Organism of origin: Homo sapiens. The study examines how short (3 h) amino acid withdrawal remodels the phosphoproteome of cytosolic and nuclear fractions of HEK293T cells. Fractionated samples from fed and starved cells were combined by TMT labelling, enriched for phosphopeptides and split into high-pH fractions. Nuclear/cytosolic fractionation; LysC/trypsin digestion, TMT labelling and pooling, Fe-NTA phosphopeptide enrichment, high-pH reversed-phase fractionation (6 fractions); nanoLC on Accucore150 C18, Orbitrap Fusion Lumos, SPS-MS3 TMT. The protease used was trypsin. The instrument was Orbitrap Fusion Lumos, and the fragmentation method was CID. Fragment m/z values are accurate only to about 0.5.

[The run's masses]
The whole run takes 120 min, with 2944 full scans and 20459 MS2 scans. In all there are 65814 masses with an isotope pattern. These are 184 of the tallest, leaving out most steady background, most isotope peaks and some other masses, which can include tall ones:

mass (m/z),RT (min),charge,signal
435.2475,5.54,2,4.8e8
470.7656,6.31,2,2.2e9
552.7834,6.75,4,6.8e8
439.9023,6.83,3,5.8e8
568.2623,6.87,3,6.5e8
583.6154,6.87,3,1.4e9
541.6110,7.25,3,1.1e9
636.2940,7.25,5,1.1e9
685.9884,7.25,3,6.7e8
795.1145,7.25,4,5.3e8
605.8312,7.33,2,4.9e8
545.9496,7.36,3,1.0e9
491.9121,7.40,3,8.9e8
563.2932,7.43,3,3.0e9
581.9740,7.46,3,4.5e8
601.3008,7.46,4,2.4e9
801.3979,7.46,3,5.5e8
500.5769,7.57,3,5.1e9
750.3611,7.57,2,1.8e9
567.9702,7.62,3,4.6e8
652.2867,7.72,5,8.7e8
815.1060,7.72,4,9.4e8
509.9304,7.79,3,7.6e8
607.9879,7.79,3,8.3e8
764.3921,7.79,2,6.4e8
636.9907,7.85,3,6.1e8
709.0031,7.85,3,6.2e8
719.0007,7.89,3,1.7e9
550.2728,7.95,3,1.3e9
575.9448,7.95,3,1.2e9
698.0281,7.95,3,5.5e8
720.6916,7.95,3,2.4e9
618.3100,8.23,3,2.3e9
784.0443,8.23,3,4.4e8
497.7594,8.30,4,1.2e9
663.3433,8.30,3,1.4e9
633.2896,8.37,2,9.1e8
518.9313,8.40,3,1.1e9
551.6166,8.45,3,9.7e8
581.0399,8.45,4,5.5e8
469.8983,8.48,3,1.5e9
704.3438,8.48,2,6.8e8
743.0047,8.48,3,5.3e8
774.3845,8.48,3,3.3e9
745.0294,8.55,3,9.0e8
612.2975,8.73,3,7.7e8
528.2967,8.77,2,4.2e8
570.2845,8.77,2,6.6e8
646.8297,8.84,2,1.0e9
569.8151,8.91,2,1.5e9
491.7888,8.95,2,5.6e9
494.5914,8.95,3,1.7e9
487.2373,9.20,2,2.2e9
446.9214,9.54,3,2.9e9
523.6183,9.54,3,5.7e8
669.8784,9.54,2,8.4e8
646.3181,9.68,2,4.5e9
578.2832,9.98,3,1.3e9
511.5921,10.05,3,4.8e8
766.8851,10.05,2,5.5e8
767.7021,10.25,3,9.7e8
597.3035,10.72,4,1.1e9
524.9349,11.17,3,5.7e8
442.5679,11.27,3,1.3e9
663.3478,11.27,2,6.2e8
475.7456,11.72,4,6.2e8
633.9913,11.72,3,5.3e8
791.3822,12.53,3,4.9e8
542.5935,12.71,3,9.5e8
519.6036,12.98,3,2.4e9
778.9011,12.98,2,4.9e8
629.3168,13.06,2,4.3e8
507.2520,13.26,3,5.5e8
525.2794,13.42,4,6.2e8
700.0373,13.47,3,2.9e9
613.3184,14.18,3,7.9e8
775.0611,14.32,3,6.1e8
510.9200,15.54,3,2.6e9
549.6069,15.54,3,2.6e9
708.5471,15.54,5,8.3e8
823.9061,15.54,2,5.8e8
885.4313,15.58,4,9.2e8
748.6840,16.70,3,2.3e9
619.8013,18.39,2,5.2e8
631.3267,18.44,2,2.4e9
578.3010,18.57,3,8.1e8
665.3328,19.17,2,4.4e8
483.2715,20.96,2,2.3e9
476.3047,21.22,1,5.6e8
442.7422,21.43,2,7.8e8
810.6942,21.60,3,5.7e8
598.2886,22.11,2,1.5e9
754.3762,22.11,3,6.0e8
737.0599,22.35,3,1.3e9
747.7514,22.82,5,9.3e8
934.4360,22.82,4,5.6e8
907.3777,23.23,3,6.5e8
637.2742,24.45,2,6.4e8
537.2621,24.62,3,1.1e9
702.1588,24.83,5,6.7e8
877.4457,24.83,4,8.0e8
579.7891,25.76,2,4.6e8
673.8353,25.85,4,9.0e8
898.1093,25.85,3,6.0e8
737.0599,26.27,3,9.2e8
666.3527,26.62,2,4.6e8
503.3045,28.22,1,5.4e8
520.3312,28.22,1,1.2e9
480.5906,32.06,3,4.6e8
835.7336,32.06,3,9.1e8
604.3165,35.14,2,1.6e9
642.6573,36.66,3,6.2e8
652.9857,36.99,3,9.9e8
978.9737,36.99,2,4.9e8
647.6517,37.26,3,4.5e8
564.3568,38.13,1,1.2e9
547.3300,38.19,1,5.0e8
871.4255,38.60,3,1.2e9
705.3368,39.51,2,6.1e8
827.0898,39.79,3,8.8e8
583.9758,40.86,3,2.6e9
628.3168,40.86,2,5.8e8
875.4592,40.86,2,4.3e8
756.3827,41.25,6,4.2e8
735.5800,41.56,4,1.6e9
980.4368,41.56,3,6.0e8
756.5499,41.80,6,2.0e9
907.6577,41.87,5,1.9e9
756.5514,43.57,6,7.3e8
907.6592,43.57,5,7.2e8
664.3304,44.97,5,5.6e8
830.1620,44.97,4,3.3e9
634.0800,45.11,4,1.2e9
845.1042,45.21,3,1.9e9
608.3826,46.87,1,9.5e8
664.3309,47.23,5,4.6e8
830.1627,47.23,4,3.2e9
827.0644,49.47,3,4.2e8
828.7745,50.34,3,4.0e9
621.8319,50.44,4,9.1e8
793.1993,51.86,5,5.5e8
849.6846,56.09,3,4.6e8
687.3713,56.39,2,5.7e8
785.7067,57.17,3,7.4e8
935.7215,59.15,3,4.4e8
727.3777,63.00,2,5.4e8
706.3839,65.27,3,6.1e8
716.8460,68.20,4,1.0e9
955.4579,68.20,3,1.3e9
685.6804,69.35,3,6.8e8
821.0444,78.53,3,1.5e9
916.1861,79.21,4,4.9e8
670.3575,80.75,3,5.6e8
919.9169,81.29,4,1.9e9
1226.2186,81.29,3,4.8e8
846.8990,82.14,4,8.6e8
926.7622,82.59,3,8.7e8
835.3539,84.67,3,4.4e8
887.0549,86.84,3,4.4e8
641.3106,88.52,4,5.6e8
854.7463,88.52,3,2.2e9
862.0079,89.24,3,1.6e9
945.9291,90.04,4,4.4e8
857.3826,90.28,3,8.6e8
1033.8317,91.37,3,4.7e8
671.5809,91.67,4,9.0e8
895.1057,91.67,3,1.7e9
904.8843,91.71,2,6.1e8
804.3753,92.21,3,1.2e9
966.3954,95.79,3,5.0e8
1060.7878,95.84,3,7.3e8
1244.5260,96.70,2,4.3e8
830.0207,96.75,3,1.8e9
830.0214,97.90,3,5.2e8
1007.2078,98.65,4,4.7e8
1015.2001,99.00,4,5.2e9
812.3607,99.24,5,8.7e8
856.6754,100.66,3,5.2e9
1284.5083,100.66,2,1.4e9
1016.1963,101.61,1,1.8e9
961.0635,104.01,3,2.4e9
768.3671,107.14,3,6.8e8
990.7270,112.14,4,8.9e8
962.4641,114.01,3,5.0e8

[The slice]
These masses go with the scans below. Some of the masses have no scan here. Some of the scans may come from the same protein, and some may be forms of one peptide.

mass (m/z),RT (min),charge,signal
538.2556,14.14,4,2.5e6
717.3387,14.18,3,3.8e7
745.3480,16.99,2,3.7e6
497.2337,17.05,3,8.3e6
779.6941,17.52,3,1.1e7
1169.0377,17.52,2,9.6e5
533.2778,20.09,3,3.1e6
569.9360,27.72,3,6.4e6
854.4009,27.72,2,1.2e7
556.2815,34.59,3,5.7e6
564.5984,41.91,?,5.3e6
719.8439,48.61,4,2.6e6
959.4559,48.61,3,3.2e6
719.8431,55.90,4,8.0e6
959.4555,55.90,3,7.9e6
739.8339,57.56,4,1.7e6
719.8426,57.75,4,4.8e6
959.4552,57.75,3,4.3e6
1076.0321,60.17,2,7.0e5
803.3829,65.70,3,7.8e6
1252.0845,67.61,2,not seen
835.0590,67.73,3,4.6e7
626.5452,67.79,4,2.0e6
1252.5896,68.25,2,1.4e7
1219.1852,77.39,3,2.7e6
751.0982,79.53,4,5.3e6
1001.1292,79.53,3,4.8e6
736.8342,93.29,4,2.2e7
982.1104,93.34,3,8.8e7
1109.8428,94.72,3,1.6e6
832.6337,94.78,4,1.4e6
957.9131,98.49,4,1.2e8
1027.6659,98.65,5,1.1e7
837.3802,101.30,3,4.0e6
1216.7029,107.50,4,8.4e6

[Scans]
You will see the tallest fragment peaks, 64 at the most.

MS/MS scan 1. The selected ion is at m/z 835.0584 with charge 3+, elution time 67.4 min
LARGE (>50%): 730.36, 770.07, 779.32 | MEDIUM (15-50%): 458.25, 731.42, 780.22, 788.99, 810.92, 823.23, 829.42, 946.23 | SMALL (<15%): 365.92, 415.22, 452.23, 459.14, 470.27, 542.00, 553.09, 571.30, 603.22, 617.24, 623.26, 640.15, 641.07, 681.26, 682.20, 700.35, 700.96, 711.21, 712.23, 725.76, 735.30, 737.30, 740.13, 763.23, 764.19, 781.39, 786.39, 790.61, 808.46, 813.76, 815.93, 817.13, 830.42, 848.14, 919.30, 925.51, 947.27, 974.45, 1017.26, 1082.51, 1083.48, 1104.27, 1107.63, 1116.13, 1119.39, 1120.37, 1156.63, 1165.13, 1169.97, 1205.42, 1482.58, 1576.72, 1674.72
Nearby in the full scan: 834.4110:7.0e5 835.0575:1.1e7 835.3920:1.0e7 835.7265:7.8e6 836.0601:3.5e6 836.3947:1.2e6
Fragment matches: y4 = 458.25; y4 13C = 459.14; b10 2+ = 542.00; y11 2+ = 603.22; b5 = 617.24; y7-H3PO4 = 681.26; b13 2+ = 700.35; y13 2+ = 711.21; y14-H3PO4 2+ or b6-H2O = 712.23; b6 = 730.36; b6 13C = 731.42; b14-H2O 2+ or b14-NH3 2+ = 735.30; y15-H3PO4 2+ = 740.13; y7 or b15 2+ = 779.32; y16-H3PO4 2+ or y15 2+ = 788.99; b16-H3PO4 2+ = 813.76; b7 = 829.42; b7 13C = 830.42; y8-H3PO4 = 848.14; y9-H3PO4 = 919.30; y8 = 946.23; y8 13C = 947.27; b19-H3PO4 2+ = 974.45; y9 = 1017.26; b10 = 1082.51; b10 13C = 1083.48; y10 = 1104.27; b22-H3PO4 2+ = 1116.13; b22 2+ = 1165.13; y11 = 1205.42; y16-H3PO4 = 1576.72; y16 = 1674.72
Likeliest peptide: (tmt)-GAASTLVPGVSETSAS(ph)PGS(ph)PSVR, 0.95

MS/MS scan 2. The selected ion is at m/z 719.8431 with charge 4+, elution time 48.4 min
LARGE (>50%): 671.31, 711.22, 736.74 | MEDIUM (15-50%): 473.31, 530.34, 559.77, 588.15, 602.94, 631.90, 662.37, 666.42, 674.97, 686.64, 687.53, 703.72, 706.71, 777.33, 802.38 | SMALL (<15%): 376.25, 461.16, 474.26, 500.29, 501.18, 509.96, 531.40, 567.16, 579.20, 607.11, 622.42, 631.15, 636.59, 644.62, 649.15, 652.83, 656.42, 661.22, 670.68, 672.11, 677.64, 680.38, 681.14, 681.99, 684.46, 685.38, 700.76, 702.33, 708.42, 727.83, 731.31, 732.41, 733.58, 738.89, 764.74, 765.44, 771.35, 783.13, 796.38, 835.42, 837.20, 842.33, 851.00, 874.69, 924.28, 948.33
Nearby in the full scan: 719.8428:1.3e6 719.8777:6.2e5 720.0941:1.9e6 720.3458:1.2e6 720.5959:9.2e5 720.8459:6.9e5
Fragment matches: y1 = 376.25; y2 = 473.31; y3 = 530.34; y3 13C = 531.40; b4 = 731.31; b4 13C = 732.41; y12 2+ = 736.74; y13 2+ = 764.74; y15 2+ = 837.20
Likeliest peptide: (tmt)-DEEQSEADAGSGPPT(ph)PGPTTLGPK(tmt), 0.55; or (tmt)-DEEQSEADAGSGPPTPGPTT(ph)LGPK(tmt), 0.20; or (tmt)-DEEQSEADAGSGPPTPGPT(ph)TLGPK(tmt), 0.10

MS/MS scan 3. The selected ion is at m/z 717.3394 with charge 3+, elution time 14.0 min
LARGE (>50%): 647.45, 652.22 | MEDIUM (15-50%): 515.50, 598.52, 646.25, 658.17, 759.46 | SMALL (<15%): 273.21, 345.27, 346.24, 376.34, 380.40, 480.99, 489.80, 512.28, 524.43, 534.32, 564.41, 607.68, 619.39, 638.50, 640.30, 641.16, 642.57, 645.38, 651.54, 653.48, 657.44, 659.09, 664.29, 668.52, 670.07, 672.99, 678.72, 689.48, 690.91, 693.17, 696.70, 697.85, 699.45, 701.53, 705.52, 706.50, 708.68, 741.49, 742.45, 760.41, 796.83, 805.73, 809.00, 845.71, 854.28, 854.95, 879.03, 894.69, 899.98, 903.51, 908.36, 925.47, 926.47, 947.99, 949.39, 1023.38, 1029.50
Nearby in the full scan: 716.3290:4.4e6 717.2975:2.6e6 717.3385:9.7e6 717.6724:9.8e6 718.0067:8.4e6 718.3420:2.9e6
Fragment matches: b1 = 345.27; y1 = 376.34; b7 2+ = 480.99; b8-H3PO4 2+ = 515.50; y3 = 534.32; b10-H3PO4 2+ = 647.45; y5-H2O = 741.49; y5-H2O 13C = 742.45; y5 = 759.46; y5 13C = 760.41; b12 2+ = 809.00; y14 2+ = 903.51; y7-H3PO4 = 925.47; y7 = 1023.38; b8-H3PO4 = 1029.50
Likeliest peptide: (tmt)-DPAGAYRS(ph)PS(ph)PQGTK(tmt), 0.98

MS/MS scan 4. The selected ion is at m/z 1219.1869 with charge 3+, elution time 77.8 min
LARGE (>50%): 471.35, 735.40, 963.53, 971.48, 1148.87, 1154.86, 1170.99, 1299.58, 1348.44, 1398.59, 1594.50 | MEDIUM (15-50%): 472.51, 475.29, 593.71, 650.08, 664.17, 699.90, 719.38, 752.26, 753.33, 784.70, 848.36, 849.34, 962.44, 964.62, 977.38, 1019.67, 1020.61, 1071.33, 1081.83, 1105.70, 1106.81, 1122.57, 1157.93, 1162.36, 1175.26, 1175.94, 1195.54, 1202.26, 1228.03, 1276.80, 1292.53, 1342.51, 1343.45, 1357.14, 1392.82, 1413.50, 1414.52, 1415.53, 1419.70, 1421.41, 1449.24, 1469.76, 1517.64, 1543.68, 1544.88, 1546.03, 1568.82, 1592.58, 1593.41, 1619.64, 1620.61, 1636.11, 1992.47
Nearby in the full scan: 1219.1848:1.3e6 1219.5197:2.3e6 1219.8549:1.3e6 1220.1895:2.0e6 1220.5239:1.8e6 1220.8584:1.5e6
Fragment matches: b2 = 471.35; y6-H2O = 664.17; b5 = 752.26; b7 = 962.44; y9-H3PO4 = 971.48; b8 = 1019.67; b20 2+ = 1157.93; y12 = 1342.51; y12 13C = 1343.45; y13 = 1413.50; y13 13C = 1414.52; y30 2+ or b29-H2O 2+ = 1593.41
Likeliest peptide: (tmt)-LQPPSPLGPEGSVEES(ph)EAEASGEEEEGDGT(ph)PR, 0.25; or (tmt)-LQPPSPLGPEGS(ph)VEESEAEASGEEEEGDGT(ph)PR, 0.25; or (tmt)-LQPPSPLGPEGSVEES(ph)EAEAS(ph)GEEEEGDGTPR, 0.10; or (tmt)-LQPPSPLGPEGS(ph)VEESEAEAS(ph)GEEEEGDGTPR, 0.10

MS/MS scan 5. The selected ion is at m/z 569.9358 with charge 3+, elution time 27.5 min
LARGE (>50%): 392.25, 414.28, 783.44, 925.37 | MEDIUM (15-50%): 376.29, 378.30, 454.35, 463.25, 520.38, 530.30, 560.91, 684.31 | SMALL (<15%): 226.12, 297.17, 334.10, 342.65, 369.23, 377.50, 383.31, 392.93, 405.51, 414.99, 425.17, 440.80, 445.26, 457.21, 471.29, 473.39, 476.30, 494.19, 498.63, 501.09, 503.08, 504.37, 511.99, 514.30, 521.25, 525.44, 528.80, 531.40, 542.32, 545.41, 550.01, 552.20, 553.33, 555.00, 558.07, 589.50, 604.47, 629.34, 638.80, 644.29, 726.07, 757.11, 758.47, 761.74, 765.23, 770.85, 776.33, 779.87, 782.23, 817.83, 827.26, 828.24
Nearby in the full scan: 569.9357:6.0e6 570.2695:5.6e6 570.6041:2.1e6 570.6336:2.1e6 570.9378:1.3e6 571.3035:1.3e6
Fragment matches: y3 = 334.10; b5 2+ = 342.65; b6 2+ = 392.25; b7 2+ = 440.80; b8 2+ = 476.30; y4 = 501.09; b3 = 530.30; b3 13C = 531.40; b10 2+ = 604.47; y5 = 629.34; b11-H3PO4 2+ = 638.80; b5 = 684.31; b13 2+ = 779.87; b6 = 783.44; y8-H3PO4 = 827.26; y8 = 925.37
Likeliest peptide: (tmt)-QATPGVPAQQS(ph)PSM, 0.95

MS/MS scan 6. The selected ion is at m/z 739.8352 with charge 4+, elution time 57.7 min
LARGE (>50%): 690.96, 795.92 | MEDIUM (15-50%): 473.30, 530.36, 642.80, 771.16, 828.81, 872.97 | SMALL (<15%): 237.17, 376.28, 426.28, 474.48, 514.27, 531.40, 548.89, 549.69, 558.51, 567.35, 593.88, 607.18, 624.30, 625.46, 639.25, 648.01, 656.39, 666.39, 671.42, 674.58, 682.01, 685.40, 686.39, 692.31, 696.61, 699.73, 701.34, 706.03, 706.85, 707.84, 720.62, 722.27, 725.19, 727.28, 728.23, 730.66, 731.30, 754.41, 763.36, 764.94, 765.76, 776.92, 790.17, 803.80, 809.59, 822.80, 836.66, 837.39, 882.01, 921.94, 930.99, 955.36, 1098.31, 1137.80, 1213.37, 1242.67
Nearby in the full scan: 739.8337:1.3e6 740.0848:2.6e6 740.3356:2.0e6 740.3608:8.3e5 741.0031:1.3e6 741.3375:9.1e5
Fragment matches: y2 2+ = 237.17; y1 = 376.28; y2 = 473.30; y2 13C = 474.48; y3 = 530.36; y3 13C = 531.40; y9 2+ = 548.89; b9 2+ = 642.80; y11 2+ = 648.01; b10 2+ = 671.42; y12 2+ = 696.61; y13 2+ = 725.19; b4 = 731.30; b15-H3PO4 2+ = 882.01; b7 = 1098.31; b8 = 1213.37
Likeliest peptide: (tmt)-DEEQS(ph)EADAGS(ph)GPPTPGPTTLGPK(tmt), 0.75; or (tmt)-DEEQS(ph)EADAGSGPPT(ph)PGPTTLGPK(tmt), 0.20

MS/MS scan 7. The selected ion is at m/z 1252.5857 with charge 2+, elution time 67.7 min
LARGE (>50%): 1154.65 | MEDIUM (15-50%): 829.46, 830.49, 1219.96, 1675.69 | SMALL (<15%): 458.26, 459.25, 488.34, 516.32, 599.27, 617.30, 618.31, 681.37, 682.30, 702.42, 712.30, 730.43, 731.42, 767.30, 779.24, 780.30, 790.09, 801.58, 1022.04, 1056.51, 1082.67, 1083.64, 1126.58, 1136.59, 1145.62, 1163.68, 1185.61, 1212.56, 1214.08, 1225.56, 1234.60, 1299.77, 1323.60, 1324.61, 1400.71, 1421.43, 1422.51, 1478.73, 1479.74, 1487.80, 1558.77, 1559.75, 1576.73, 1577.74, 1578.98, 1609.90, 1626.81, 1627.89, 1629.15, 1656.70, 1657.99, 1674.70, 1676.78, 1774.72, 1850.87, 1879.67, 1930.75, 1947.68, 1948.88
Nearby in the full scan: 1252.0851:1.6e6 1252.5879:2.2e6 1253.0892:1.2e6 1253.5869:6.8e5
Fragment matches: y4 = 458.26; y4 13C = 459.25; b4 = 516.32; b5 = 617.30; b5 13C = 618.31; y7-H3PO4 = 681.37; y6 = 682.30; b6 = 730.43; b6 13C = 731.42; y7 = 779.24; y7 13C = 780.30; b7 = 829.46; b7 13C = 830.49; b10 = 1082.67; b10 13C = 1083.64; y13-H3PO4 = 1323.60; y13-H3PO4 13C = 1324.61; y15-H3PO4 = 1479.74; y16-H3PO4 = 1576.73; y15 = 1577.74; b16-H3PO4 = 1626.81; y16-H2O = 1656.70; y16 = 1674.70; y17-H3PO4 = 1675.69; y17-H3PO4 13C = 1676.78; a18 = 1850.87
Likeliest peptide: (tmt)-GAASTLVPGVSETSAS(ph)PGS(ph)PSVR at M+1, 0.50; or (tmt)-GAASTLVPGVS(ph)ETSASPGS(ph)PSVR at M+1, 0.25; or (tmt)-GAASTLVPGVSETS(ph)ASPGS(ph)PSVR at M+1, 0.10; or (tmt)-GAASTLVPGVSET(ph)SASPGS(ph)PSVR at M+1, 0.10

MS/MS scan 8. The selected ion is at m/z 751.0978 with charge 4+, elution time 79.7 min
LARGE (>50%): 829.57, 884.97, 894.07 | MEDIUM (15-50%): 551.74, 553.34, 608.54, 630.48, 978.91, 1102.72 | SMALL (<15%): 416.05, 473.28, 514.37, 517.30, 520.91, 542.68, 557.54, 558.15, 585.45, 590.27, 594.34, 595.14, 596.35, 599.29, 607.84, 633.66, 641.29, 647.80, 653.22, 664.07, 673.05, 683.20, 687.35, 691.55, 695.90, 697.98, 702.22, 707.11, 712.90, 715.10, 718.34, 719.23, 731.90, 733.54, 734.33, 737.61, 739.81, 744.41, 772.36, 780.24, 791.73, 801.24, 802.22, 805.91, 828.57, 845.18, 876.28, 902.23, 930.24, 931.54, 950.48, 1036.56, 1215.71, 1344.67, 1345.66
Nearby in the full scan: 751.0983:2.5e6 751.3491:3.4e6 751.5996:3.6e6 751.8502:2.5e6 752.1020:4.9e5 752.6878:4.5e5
Fragment matches: b3 = 517.30; b10 2+ = 551.74; y5 = 553.34; b11 2+ = 608.54; b4 = 630.48; y18 3+ = 653.22; b12 2+ = 673.05; b5 = 687.35; y19 3+ = 691.55; b6 = 744.41; y15 2+ = 829.57; y16-H2O 2+ = 884.97; y16 2+ = 894.07; y17 2+ = 950.48; y18 2+ = 978.91; y19 2+ = 1036.56; b10 = 1102.72; b11 = 1215.71; b12 = 1344.67; b12 13C = 1345.66
Likeliest peptide: (tmt)-TSVLGGGEDGIEPVS(ph)PPEGMTEPGHSR, 0.98

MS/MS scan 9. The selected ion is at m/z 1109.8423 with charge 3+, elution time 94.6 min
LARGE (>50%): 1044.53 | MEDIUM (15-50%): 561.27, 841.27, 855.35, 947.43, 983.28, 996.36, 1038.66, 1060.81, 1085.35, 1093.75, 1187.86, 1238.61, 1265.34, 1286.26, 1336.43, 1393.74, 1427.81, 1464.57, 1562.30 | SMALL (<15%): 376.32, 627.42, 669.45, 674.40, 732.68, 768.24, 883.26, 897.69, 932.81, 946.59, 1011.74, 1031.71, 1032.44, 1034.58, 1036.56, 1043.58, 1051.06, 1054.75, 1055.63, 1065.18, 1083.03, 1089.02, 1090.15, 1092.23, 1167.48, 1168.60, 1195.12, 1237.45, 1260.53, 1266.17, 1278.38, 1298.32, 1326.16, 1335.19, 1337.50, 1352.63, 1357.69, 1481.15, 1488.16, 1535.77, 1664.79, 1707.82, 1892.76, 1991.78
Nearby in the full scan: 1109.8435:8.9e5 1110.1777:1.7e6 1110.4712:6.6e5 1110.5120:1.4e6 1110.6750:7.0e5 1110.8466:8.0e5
Fragment matches: y1 = 376.32; y3 = 561.27; b4 = 627.42; y4 = 674.40; b13 2+ = 768.24; y5 = 841.27; b6 = 855.35; y14-H3PO4 2+ = 883.26; b16-H3PO4 2+ = 897.69; y14 2+ = 932.81; b17-H3PO4 2+ or b16 2+ = 947.43; b17 2+ = 996.36; y17 2+ or b18 2+ = 1031.71; b9-H3PO4 or y8-H3PO4 = 1167.48; y20-H3PO4 2+ = 1187.86; b21-H3PO4 2+ = 1195.12; a9 or y20 2+ = 1237.45; y9-H3PO4 = 1238.61; y8 or b9 = 1265.34; b22-H3PO4 2+ = 1278.38; b23-H3PO4 2+ = 1335.19; y9 = 1336.43; b25-H3PO4 2+ = 1427.81; b12 or y24 2+ = 1464.57; b13 = 1535.77; b14 = 1664.79; b16 = 1892.76; b17 = 1991.78
Likeliest peptide: (tmt)-GLQVDLQS(ph)DGAAAEDIVAS(ph)EQS(ph)LGQK(tmt), 0.90

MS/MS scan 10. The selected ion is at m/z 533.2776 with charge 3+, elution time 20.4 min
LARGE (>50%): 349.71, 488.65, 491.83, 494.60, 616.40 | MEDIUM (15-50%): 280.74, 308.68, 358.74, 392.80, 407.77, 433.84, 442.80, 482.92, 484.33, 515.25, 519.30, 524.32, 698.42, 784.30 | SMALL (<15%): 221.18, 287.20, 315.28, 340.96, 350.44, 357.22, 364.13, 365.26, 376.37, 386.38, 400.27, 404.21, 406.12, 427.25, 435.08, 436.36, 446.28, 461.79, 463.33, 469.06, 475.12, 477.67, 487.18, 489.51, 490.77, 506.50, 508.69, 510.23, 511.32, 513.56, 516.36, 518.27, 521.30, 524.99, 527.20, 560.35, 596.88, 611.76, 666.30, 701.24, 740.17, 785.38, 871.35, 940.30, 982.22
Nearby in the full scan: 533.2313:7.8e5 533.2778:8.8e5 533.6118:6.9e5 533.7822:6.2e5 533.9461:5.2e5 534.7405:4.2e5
Fragment matches: y3 2+ = 280.74; y4-H3PO4 2+ = 315.28; b5 2+ = 357.22; y5-H3PO4 2+ = 358.74; y4 2+ = 364.13; y1 = 376.37; b6 2+ = 392.80; y5 2+ = 407.77; b7-H2O 2+ = 427.25; b7 2+ = 436.36; y2-NH3 = 446.28; y2 = 463.33; y7-H2O 2+ = 482.92; b3 = 487.18; y7 2+ = 491.83; b9-H3PO4 2+ = 519.30; y3 = 560.35; b10 2+ = 611.76; b4 = 616.40; b6 = 784.30; b6 13C = 785.38; b7 = 871.35
Likeliest peptide: (tmt)-SGLEPASS(ph)PSK(tmt), 0.98

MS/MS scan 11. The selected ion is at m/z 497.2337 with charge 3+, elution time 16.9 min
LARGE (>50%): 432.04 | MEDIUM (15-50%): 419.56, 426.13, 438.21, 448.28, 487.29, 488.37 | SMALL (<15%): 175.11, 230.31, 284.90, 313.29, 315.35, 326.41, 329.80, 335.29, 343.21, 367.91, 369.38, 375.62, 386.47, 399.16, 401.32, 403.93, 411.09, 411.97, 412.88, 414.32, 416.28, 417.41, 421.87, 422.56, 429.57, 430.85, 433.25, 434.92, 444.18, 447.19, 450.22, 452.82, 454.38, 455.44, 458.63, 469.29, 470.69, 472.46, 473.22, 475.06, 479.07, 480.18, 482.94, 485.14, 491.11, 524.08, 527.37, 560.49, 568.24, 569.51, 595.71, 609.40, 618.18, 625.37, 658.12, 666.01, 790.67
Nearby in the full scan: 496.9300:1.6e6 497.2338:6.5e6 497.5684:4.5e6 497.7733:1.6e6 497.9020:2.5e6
Fragment matches: b4-H3PO4 2+ = 335.29; y7-H3PO4 2+ = 447.19; b5 2+ = 452.82; b6-H3PO4 2+ or y7-H2O 2+ = 487.29; y4-H3PO4 = 488.37; b8-H3PO4 2+ = 609.40; y5-H3PO4 = 625.37
Likeliest peptide: (tmt)-RLS(ph)THS(ph)PFR, 0.98

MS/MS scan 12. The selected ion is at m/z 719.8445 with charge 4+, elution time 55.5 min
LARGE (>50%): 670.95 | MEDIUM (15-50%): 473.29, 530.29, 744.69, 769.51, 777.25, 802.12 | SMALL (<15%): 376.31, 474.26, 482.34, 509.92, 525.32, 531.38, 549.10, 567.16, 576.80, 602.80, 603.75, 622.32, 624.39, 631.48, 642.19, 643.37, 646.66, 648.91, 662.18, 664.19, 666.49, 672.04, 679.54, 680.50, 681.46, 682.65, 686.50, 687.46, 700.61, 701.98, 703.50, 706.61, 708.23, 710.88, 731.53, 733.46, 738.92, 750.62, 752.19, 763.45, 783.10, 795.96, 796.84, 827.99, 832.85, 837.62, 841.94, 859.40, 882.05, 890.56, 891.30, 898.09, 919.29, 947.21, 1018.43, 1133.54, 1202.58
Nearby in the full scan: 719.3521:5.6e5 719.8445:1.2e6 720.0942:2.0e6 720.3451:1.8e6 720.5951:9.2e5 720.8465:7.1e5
Fragment matches: y1 = 376.31; y2 = 473.29; y3 = 530.29; y3 13C = 531.38; y9 2+ = 549.10; b10 2+ = 631.48; y4 = 643.37; b4 = 731.53; y5 = 744.69; b15-H3PO4 2+ = 841.94; b15 2+ = 891.30; b7 = 1018.43; b8 = 1133.54
Likeliest peptide: (tmt)-DEEQSEADAGSGPPT(ph)PGPTTLGPK(tmt), 0.80; or (tmt)-DEEQSEADAGS(ph)GPPTPGPTTLGPK(tmt), 0.15

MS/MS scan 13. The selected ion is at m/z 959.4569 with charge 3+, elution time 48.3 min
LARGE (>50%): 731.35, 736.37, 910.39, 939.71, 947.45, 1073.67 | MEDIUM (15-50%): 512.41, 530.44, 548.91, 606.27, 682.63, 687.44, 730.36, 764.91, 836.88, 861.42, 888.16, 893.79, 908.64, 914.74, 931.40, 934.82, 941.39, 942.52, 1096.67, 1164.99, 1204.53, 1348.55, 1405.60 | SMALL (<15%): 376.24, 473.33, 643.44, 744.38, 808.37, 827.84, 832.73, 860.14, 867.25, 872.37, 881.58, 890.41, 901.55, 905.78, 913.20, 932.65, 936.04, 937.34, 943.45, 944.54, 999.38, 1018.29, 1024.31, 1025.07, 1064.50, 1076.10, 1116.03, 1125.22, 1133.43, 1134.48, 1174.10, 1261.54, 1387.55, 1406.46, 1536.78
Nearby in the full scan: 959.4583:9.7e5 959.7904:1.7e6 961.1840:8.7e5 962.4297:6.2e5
Fragment matches: y1 = 376.24; y2 = 473.33; y3-H2O = 512.41; y3 = 530.44; y9 2+ = 548.91; y4 = 643.44; y12-H3PO4 2+ = 687.44; b4 = 731.35; y12 2+ = 736.37; y5 = 744.38; y13 2+ = 764.91; y14 2+ = 808.37; y15 2+ = 836.88; y16 2+ = 872.37; b16-H3PO4 2+ = 890.41; b16 2+ = 939.71; b6 = 947.45; y20-H2O 2+ = 1064.50; y20 2+ = 1073.67; y9 = 1096.67; b21-H3PO4 2+ = 1125.22; b8 = 1133.43; b8 13C = 1134.48; b21-H2O 2+ = 1164.99; b21 2+ = 1174.10; b9 = 1204.53; b10 = 1261.54; b11 = 1348.55; b12-H2O = 1387.55; b12 = 1405.60; b12 13C = 1406.46
Likeliest peptide: (tmt)-DEEQSEADAGSGPPT(ph)PGPTTLGPK(tmt), 0.99

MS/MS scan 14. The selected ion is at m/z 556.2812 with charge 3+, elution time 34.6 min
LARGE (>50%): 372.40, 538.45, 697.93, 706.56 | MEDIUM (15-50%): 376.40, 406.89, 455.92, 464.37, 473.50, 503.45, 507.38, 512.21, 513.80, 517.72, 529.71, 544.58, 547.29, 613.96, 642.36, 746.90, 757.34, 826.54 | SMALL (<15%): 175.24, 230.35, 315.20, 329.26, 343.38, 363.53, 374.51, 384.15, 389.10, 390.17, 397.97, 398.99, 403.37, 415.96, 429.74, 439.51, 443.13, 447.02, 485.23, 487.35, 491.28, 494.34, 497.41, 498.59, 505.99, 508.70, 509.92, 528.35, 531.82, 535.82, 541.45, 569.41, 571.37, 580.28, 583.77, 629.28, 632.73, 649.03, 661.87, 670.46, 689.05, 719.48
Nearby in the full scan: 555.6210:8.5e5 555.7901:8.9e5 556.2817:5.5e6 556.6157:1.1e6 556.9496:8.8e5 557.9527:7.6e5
Fragment matches: y1 = 175.24; a1 = 315.20; b1 = 343.38; y6 2+ = 372.40; y3 = 403.37; y7-H3PO4 2+ = 406.89; y7 2+ = 455.92; y8-H3PO4 2+ = 464.37; a3 = 485.23; b8-H3PO4 2+ = 505.99; b9-H3PO4 2+ = 583.77; y11-H3PO4 2+ = 613.96; y5-NH3 = 629.28; b9 2+ = 632.73; b4 = 642.36; b11-H3PO4 2+ = 697.93; b11 2+ = 746.90; b5 = 757.34
Likeliest peptide: (tmt)-IIGEDS(ph)PSRLDR, 0.98

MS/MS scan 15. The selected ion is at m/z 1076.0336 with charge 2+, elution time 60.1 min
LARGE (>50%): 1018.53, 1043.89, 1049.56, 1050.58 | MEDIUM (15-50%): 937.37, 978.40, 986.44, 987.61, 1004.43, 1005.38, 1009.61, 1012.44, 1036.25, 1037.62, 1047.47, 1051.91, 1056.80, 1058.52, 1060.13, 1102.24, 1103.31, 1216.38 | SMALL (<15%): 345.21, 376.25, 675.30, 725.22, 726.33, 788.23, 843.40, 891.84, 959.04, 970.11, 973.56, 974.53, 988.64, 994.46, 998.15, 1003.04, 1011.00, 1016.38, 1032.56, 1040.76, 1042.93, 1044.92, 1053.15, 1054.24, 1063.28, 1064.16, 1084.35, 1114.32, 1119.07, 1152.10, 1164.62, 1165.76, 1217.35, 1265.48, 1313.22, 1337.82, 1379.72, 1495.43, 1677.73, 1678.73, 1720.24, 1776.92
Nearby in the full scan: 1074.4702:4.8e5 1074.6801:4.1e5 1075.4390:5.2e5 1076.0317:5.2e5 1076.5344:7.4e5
Fragment matches: b1 = 345.21; y1 = 376.25; b5-H3PO4 = 675.30; y4 = 725.22; b6-H3PO4 = 788.23; b8-H3PO4 = 1004.43; y7-NH3 = 1032.56; y7 = 1049.56; b8-H2O = 1084.35; b8 = 1102.24; y8 = 1164.62; y9 = 1265.48; b12-H2O = 1495.43; b14-H3PO4 = 1677.73; b14-H3PO4 13C = 1678.73
Likeliest peptide: (tmt)-DSS(ph)SSLTDPQVSYVK(tmt), 0.25; or (tmt)-DSSS(ph)SLTDPQVSYVK(tmt), 0.25; or (tmt)-DSSSS(ph)LTDPQVSYVK(tmt), 0.25; or (tmt)-DS(ph)SSSLTDPQVSYVK(tmt), 0.20

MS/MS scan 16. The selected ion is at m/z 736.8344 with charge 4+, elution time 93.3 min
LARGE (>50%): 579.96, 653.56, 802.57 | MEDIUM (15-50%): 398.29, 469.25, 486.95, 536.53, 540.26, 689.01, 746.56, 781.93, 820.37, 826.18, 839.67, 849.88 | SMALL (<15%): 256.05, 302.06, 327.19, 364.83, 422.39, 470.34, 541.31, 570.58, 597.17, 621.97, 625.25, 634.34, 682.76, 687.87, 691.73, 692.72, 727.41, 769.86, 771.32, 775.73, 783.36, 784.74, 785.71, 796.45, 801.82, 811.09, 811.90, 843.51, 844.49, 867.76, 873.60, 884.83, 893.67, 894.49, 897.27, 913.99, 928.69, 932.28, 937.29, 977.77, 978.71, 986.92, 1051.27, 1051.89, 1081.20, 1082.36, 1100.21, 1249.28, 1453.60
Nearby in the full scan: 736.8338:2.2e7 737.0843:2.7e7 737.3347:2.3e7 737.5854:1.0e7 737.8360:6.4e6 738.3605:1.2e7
Fragment matches: b3 = 256.05; b4 = 327.19; y4 2+ = 364.83; b5 = 398.29; y5 2+ = 422.39; b6 = 469.25; b6 13C = 470.34; y6 2+ = 486.95; y7 2+ = 536.53; b7 = 540.26; b7 13C = 541.31; y8 2+ = 579.96; b8 = 597.17; b13-H2O 2+ = 625.25; b13 2+ = 634.34; y9 2+ = 653.56; b14-H2O 2+ = 682.76; y10 2+ = 689.01; b14 2+ = 691.73; b15 2+ = 727.41; y11 2+ = 746.56; b17-H3PO4 2+ = 771.32; y12 2+ = 781.93; y18 3+ = 783.36; b16 2+ = 784.74; y19-H2O 3+ = 796.45; y19 3+ = 802.57; b17 2+ = 820.37; y20 3+ = 826.18; y13 2+ = 839.67; y5 = 843.51; y5 13C = 844.49; y21 3+ = 849.88; y22 3+ = 873.60; b18-H2O 2+ = 884.83; b18 2+ = 893.67; b19 2+ = 937.29; b20 2+ = 986.92; b15 = 1453.60
Likeliest peptide: (ac)-AAAAAAAGDS(ph)DSWDADAFSVEDPVRK(tmt), 0.65; or (ac)-AAAAAAAGDSDS(ph)WDADAFSVEDPVRK(tmt), 0.30

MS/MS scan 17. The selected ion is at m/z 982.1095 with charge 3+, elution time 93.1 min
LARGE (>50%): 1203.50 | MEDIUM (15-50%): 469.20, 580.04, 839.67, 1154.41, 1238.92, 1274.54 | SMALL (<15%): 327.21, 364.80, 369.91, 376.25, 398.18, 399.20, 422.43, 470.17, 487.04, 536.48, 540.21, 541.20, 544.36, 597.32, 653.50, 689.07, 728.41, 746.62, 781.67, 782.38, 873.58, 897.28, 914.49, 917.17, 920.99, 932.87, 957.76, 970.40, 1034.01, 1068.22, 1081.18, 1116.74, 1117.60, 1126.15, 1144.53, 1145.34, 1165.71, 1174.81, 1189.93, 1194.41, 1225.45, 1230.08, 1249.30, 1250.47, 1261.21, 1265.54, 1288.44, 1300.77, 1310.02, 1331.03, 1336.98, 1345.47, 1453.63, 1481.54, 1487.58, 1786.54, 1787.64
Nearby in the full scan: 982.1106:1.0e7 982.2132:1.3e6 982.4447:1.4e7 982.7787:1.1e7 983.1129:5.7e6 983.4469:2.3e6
Fragment matches: b4 = 327.21; y4 2+ = 364.80; y1 = 376.25; b5 = 398.18; b5 13C = 399.20; y5 2+ = 422.43; b6 = 469.20; b6 13C = 470.17; y6 2+ = 487.04; y7 2+ = 536.48; b7 = 540.21; b7 13C = 541.20; y8 2+ = 580.04; b8 = 597.32; y9 2+ = 653.50; y10 2+ = 689.07; y4 = 728.41; y11 2+ = 746.62; y13 2+ = 839.67; y22 3+ = 873.58; b11 = 914.49; y24 3+ = 920.99; y14 2+ = 932.87; y17-H3PO4 2+ = 1068.22; b12 = 1081.18; y19-H3PO4 2+ = 1154.41; y18 2+ = 1174.81; y20-H3PO4 2+ = 1189.93; y19-H2O 2+ or y19-NH3 2+ = 1194.41; y19 2+ = 1203.50; y20 2+ = 1238.92; y21 2+ = 1274.54; b15 = 1453.63; b18 = 1786.54
Likeliest peptide: (ac)-AAAAAAAGDSDS(ph)WDADAFSVEDPVRK(tmt), 0.90; or (ac)-AAAAAAAGDS(ph)DSWDADAFSVEDPVRK(tmt), 0.10

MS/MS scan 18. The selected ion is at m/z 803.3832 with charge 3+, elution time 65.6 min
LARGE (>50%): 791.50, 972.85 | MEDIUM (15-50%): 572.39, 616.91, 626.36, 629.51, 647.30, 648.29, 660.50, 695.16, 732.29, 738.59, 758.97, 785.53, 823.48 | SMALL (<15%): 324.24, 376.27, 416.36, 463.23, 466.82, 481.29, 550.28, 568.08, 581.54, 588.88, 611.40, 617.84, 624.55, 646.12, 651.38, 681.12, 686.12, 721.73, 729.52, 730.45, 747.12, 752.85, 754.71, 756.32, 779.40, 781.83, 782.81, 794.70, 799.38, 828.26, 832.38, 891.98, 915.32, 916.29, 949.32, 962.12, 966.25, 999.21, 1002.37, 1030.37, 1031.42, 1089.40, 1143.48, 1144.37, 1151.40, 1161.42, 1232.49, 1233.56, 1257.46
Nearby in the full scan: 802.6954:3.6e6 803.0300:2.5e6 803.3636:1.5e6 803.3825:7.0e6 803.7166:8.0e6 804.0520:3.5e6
Fragment matches: y4 2+ = 324.24; y1 = 376.27; b2 = 416.36; y2 = 463.23; y3 = 550.28; b9-H2O 2+ = 572.39; y9 2+ = 588.88; b11-H3PO4 2+ = 611.40; b10 2+ = 616.91; y10 2+ = 624.55; b4 = 626.36; y4 = 647.30; y4 13C = 648.29; b11-H2O 2+ = 651.38; b11 2+ = 660.50; b13-H2O 2+ = 738.59; b14-H2O 2+ = 781.83; y14-H2O 2+ = 799.38; y5 = 828.26; b15-H3PO4 2+ = 832.38; y15 2+ = 891.98; y6 = 915.32; y6 13C = 916.29; y7 = 1002.37; b8-H2O = 1030.37; b8-H2O 13C = 1031.42; y8 = 1089.40; b9-H2O = 1143.48; b9-H2O 13C = 1144.37; b9 = 1161.42; b10 = 1232.49; b10 13C = 1233.56
Likeliest peptide: (tmt)-DAPIS(ph)PASIASSSST(ph)PSSK(tmt), 0.65; or (tmt)-DAPIS(ph)PASIASSSS(ph)TPSSK(tmt), 0.20; or (tmt)-DAPIS(ph)PASIASSS(ph)STPSSK(tmt), 0.10

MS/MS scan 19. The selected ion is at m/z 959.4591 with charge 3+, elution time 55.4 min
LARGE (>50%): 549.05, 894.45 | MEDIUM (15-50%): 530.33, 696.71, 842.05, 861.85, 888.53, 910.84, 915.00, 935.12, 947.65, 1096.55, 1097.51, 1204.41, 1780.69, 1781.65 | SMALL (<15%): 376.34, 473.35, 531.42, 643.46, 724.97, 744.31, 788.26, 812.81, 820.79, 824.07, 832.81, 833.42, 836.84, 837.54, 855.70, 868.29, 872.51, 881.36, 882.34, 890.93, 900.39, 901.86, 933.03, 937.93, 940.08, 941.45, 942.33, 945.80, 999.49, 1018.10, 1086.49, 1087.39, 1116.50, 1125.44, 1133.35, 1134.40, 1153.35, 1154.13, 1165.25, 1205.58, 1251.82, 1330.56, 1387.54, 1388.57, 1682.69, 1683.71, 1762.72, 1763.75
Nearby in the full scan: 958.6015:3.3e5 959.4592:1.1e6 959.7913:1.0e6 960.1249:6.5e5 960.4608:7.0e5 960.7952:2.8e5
The same precursor as scan 13, but 7 min later. A modification may sit on another residue here, which would move the fragments between the two sites. Shared peaks include scan 13's y2, y3, y4, y5, y9, y9 2+, y15 2+ and y16 2+.
Fragment matches: y1 = 376.34; y2 = 473.35; y3 = 530.33; y3 13C = 531.42; y9 2+ = 549.05; y4 = 643.46; y12 2+ = 696.71; y13 2+ = 724.97; y5 = 744.31; y15-H3PO4 2+ = 788.26; y15 2+ = 836.84; b15-H3PO4 2+ = 842.05; y16 2+ = 872.51; y8 = 999.49; b19-H3PO4 2+ = 1018.10; y9 = 1096.55; y9 13C = 1097.51; b8-NH3 = 1116.50; b8 = 1133.35; b8 13C = 1134.40; b21-H2O 2+ = 1165.25; b9 = 1204.41; b9 13C = 1205.58; b11-H3PO4 = 1330.56; b12-H3PO4 = 1387.54; b12-H3PO4 13C = 1388.57; b15-H3PO4 = 1682.69; b15-H3PO4 13C = 1683.71; b15-H2O = 1762.72; b15-H2O 13C = 1763.75; b15 = 1780.69; b15 13C = 1781.65
Likeliest peptide: (tmt)-DEEQSEADAGS(ph)GPPTPGPTTLGPK(tmt), 0.95

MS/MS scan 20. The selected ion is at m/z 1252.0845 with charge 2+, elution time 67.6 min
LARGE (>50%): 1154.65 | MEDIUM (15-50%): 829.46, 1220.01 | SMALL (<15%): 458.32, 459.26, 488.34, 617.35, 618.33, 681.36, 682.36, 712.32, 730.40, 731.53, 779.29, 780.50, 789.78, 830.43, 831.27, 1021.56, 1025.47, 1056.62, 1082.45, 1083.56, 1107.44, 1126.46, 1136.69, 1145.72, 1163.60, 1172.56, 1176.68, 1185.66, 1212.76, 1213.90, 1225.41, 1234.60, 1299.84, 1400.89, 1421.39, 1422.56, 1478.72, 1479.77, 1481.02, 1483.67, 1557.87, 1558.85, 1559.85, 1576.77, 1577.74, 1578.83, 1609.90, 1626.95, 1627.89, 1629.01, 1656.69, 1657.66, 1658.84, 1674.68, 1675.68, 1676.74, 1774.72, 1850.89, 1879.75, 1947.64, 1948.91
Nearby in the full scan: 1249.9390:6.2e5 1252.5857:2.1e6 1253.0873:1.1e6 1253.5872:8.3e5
Same neutral mass as scan 1, in a different charge state and at about the same time. Shared peaks include that scan's b5, b6, b7, y4 and y16.
Fragment matches: y4 = 458.32; y4 13C = 459.26; b5 = 617.35; b5 13C = 618.33; y7-H3PO4 = 681.36; b6 = 730.40; b6 13C = 731.53; y7 = 779.29; y15 2+ = 789.78; b7 = 829.46; b7 13C = 830.43; y11-H3PO4 = 1107.44; y14-H3PO4 = 1422.56; y15-H3PO4 = 1479.77; b15 = 1557.87; y16-H3PO4 = 1576.77; y15 = 1577.74; y15 13C = 1578.83; b16-H3PO4 = 1626.95; y16-H2O = 1656.69; y16-NH3 = 1657.66; y16-NH3 13C = 1658.84; y16 = 1674.68; y17-H3PO4 = 1675.68; y17-H3PO4 13C = 1676.74; a18 = 1850.89
Likeliest peptide: (tmt)-GAASTLVPGVSETSAS(ph)PGS(ph)PSVR, 0.90

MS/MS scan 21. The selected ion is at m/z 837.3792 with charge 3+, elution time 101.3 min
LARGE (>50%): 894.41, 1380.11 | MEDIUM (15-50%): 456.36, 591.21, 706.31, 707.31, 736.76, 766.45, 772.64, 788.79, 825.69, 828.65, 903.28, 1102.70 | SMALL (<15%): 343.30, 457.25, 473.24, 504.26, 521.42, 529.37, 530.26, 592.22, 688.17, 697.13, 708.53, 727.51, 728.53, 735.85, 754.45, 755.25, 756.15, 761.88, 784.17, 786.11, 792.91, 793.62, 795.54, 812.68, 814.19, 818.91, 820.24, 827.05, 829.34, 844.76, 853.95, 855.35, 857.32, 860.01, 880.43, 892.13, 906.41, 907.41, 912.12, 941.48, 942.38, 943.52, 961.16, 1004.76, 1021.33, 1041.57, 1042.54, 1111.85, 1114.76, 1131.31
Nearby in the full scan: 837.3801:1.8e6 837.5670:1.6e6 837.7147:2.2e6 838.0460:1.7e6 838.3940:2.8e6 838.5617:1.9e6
Fragment matches: b1 = 343.30; b2 = 456.36; b2 13C = 457.25; y4 = 504.26; y5 = 591.21; y5 13C = 592.22; y6 = 706.31; y6 13C = 707.31; y12 2+ = 735.85; y14-H3PO4 2+ = 792.91; b6 = 828.65; b14 2+ = 903.28; y8 = 906.41; y15 2+ = 907.41; b7 = 941.48; y9 = 1021.33
Likeliest peptide: (tmt)-ILPGSMIVS(ph)S(ph)DDTVDSTIDR, 0.95

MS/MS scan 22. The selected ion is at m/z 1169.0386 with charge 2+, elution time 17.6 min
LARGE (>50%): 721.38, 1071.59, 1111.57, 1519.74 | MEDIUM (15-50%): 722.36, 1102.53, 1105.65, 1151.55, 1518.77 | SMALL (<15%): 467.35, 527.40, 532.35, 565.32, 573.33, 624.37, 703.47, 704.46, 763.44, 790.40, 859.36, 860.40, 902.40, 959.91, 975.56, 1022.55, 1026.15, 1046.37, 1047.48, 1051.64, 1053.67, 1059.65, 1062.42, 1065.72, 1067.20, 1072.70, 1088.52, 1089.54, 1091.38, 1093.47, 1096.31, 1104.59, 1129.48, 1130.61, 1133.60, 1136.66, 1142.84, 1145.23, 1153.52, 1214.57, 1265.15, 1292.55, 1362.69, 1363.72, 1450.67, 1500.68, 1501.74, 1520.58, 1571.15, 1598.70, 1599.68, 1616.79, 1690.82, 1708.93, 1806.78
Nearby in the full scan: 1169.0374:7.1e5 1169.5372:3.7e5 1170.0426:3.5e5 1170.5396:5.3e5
Fragment matches: y5 = 527.40; b4 = 532.35; y6 = 624.37; y7-H2O = 703.47; y7 = 721.38; y7 13C = 722.36; y8-H3PO4 = 790.40; b7 = 902.40; y9 = 975.56; a10 = 1105.65; b10 = 1133.60; b13 = 1362.69; y16-H3PO4 = 1450.67; b15-H3PO4 = 1518.77; b15-H2O = 1598.70; b15-H2O 13C = 1599.68; b15 = 1616.79; y17-H2O = 1690.82
Likeliest peptide: (tmt)-AGSSPC(cam)LGSSSAASS(ph)PPPPASR, 0.90; or (tmt)-AGSSPC(cam)LGSSSAAS(ph)SPPPPASR, 0.05

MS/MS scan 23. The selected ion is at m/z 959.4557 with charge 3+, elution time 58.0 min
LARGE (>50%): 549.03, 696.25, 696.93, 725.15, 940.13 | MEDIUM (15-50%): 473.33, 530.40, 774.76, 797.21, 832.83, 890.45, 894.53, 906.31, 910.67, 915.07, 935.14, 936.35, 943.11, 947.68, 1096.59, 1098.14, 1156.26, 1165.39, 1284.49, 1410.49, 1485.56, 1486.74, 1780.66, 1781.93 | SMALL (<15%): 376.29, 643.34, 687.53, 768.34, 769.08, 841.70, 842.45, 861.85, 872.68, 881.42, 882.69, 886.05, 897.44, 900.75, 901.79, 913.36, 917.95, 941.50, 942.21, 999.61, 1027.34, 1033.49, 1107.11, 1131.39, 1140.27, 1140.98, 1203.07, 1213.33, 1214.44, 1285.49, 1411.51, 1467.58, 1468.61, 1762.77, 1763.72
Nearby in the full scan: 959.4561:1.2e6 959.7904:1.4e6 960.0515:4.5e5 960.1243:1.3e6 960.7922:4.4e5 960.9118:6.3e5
Same precursor as scan 13, but 10 min later. A modification may sit on another residue here, which would move the fragments between the two sites. The peaks in common include scan 13's y1, y2, y3, y4, y9 and y9 2+.
Fragment matches: y1 = 376.29; y2 = 473.33; y3 = 530.40; y9 2+ = 549.03; y4 = 643.34; y12-H2O 2+ = 687.53; y12 2+ = 696.25; y13 2+ = 725.15; y14 2+ = 768.34; y15 2+ = 797.21; y16 2+ = 832.83; b15-H3PO4 2+ = 841.70; y17 2+ or b16-H3PO4 2+ = 890.45; y8 = 999.61; b6 = 1027.34; y9 = 1096.59; b8 = 1213.33; b8 13C = 1214.44; b9 = 1284.49; b9 13C = 1285.49; b11-H2O = 1410.49; b12 = 1485.56; b12 13C = 1486.74; b15 = 1780.66
Likeliest peptide: (tmt)-DEEQS(ph)EADAGSGPPTPGPTTLGPK(tmt), 0.98

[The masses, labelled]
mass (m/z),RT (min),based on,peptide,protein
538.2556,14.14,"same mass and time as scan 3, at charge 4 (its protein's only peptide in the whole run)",(tmt)-DPAGAYRS(ph)PS(ph)PQGTK(tmt),PRR12 (rests on one peptide)
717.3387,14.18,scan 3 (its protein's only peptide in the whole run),(tmt)-DPAGAYRS(ph)PS(ph)PQGTK(tmt),PRR12 (rests on one peptide)
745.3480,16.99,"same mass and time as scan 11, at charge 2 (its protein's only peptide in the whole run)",(tmt)-RLS(ph)THS(ph)PFR,EPB41 (rests on one peptide)
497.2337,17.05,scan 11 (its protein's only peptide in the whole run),(tmt)-RLS(ph)THS(ph)PFR,EPB41 (rests on one peptide)
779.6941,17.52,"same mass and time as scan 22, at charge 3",(tmt)-AGSSPC(cam)LGSSSAASS(ph)PPPPASR (site uncertain),SRCAP
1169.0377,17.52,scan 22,(tmt)-AGSSPC(cam)LGSSSAASS(ph)PPPPASR (site uncertain),SRCAP
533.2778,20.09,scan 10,(tmt)-SGLEPASS(ph)PSK(tmt),NCOR2
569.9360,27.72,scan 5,(tmt)-QATPGVPAQQS(ph)PSM,KDM1A
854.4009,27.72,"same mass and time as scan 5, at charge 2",(tmt)-QATPGVPAQQS(ph)PSM,KDM1A
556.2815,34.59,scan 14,(tmt)-IIGEDS(ph)PSRLDR,NCOR2
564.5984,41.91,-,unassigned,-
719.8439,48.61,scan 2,(tmt)-DEEQSEADAGSGPPT(ph)PGPTTLGPK(tmt) (site uncertain),SRCAP
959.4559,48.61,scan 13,(tmt)-DEEQSEADAGSGPPT(ph)PGPTTLGPK(tmt),SRCAP
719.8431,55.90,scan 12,(tmt)-DEEQSEADAGSGPPT(ph)PGPTTLGPK(tmt) (site uncertain),SRCAP
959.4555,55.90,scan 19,(tmt)-DEEQSEADAGS(ph)GPPTPGPTTLGPK(tmt),SRCAP
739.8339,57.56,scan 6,(tmt)-DEEQS(ph)EADAGS(ph)GPPTPGPTTLGPK(tmt) (site uncertain),SRCAP
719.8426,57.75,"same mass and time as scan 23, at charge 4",(tmt)-DEEQS(ph)EADAGSGPPTPGPTTLGPK(tmt),SRCAP
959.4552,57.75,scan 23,(tmt)-DEEQS(ph)EADAGSGPPTPGPTTLGPK(tmt),SRCAP
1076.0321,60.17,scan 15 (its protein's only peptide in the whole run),(tmt)-DSS(ph)SSLTDPQVSYVK(tmt) (site uncertain),FARP2 (rests on one peptide)
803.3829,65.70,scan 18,(tmt)-DAPIS(ph)PASIASSSST(ph)PSSK(tmt) (site uncertain),TLE4
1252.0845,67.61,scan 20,(tmt)-GAASTLVPGVSETSAS(ph)PGS(ph)PSVR,SRCAP
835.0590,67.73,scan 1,(tmt)-GAASTLVPGVSETSAS(ph)PGS(ph)PSVR,SRCAP
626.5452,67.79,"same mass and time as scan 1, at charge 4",(tmt)-GAASTLVPGVSETSAS(ph)PGS(ph)PSVR,SRCAP
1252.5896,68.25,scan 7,(tmt)-GAASTLVPGVSETSAS(ph)PGS(ph)PSVR at M+1 (site uncertain),SRCAP
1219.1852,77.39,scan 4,(tmt)-LQPPSPLGPEGSVEES(ph)EAEASGEEEEGDGT(ph)PR (only a guess),"SRCAP, if the peptide is right"
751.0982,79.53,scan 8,(tmt)-TSVLGGGEDGIEPVS(ph)PPEGMTEPGHSR,NCOR2
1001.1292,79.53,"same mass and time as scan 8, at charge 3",(tmt)-TSVLGGGEDGIEPVS(ph)PPEGMTEPGHSR,NCOR2
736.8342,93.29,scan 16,(ac)-AAAAAAAGDS(ph)DSWDADAFSVEDPVRK(tmt) (site uncertain),EIF3J
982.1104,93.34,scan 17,(ac)-AAAAAAAGDSDS(ph)WDADAFSVEDPVRK(tmt) (site uncertain),EIF3J
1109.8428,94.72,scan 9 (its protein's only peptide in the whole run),(tmt)-GLQVDLQS(ph)DGAAAEDIVAS(ph)EQS(ph)LGQK(tmt),MCM4 (rests on one peptide)
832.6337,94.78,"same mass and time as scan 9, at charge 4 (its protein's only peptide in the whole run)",(tmt)-GLQVDLQS(ph)DGAAAEDIVAS(ph)EQS(ph)LGQK(tmt),MCM4 (rests on one peptide)
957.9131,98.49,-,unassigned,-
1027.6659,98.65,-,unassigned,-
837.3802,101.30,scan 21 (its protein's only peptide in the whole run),(tmt)-ILPGSMIVS(ph)S(ph)DDTVDSTIDR,DBR1 (rests on one peptide)
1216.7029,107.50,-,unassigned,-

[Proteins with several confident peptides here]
- Scans 1, 2, 6, 7, 12, 13, 19, 20, 22 and 23: 3 peptides of Helicase SRCAP (SRCAP, Q6ZRS2). These scans cover residues 260-281, 558-581 and 2772-2794 of its 3230 residues. Scan 4 may belong here too.
- Scans 8, 10 and 14: 3 peptides of Nuclear receptor corepressor 2 (NCOR2, Q9Y618). These scans cover residues 1246-1257, 1964-1974 and 2209-2235 of its 2514 residues.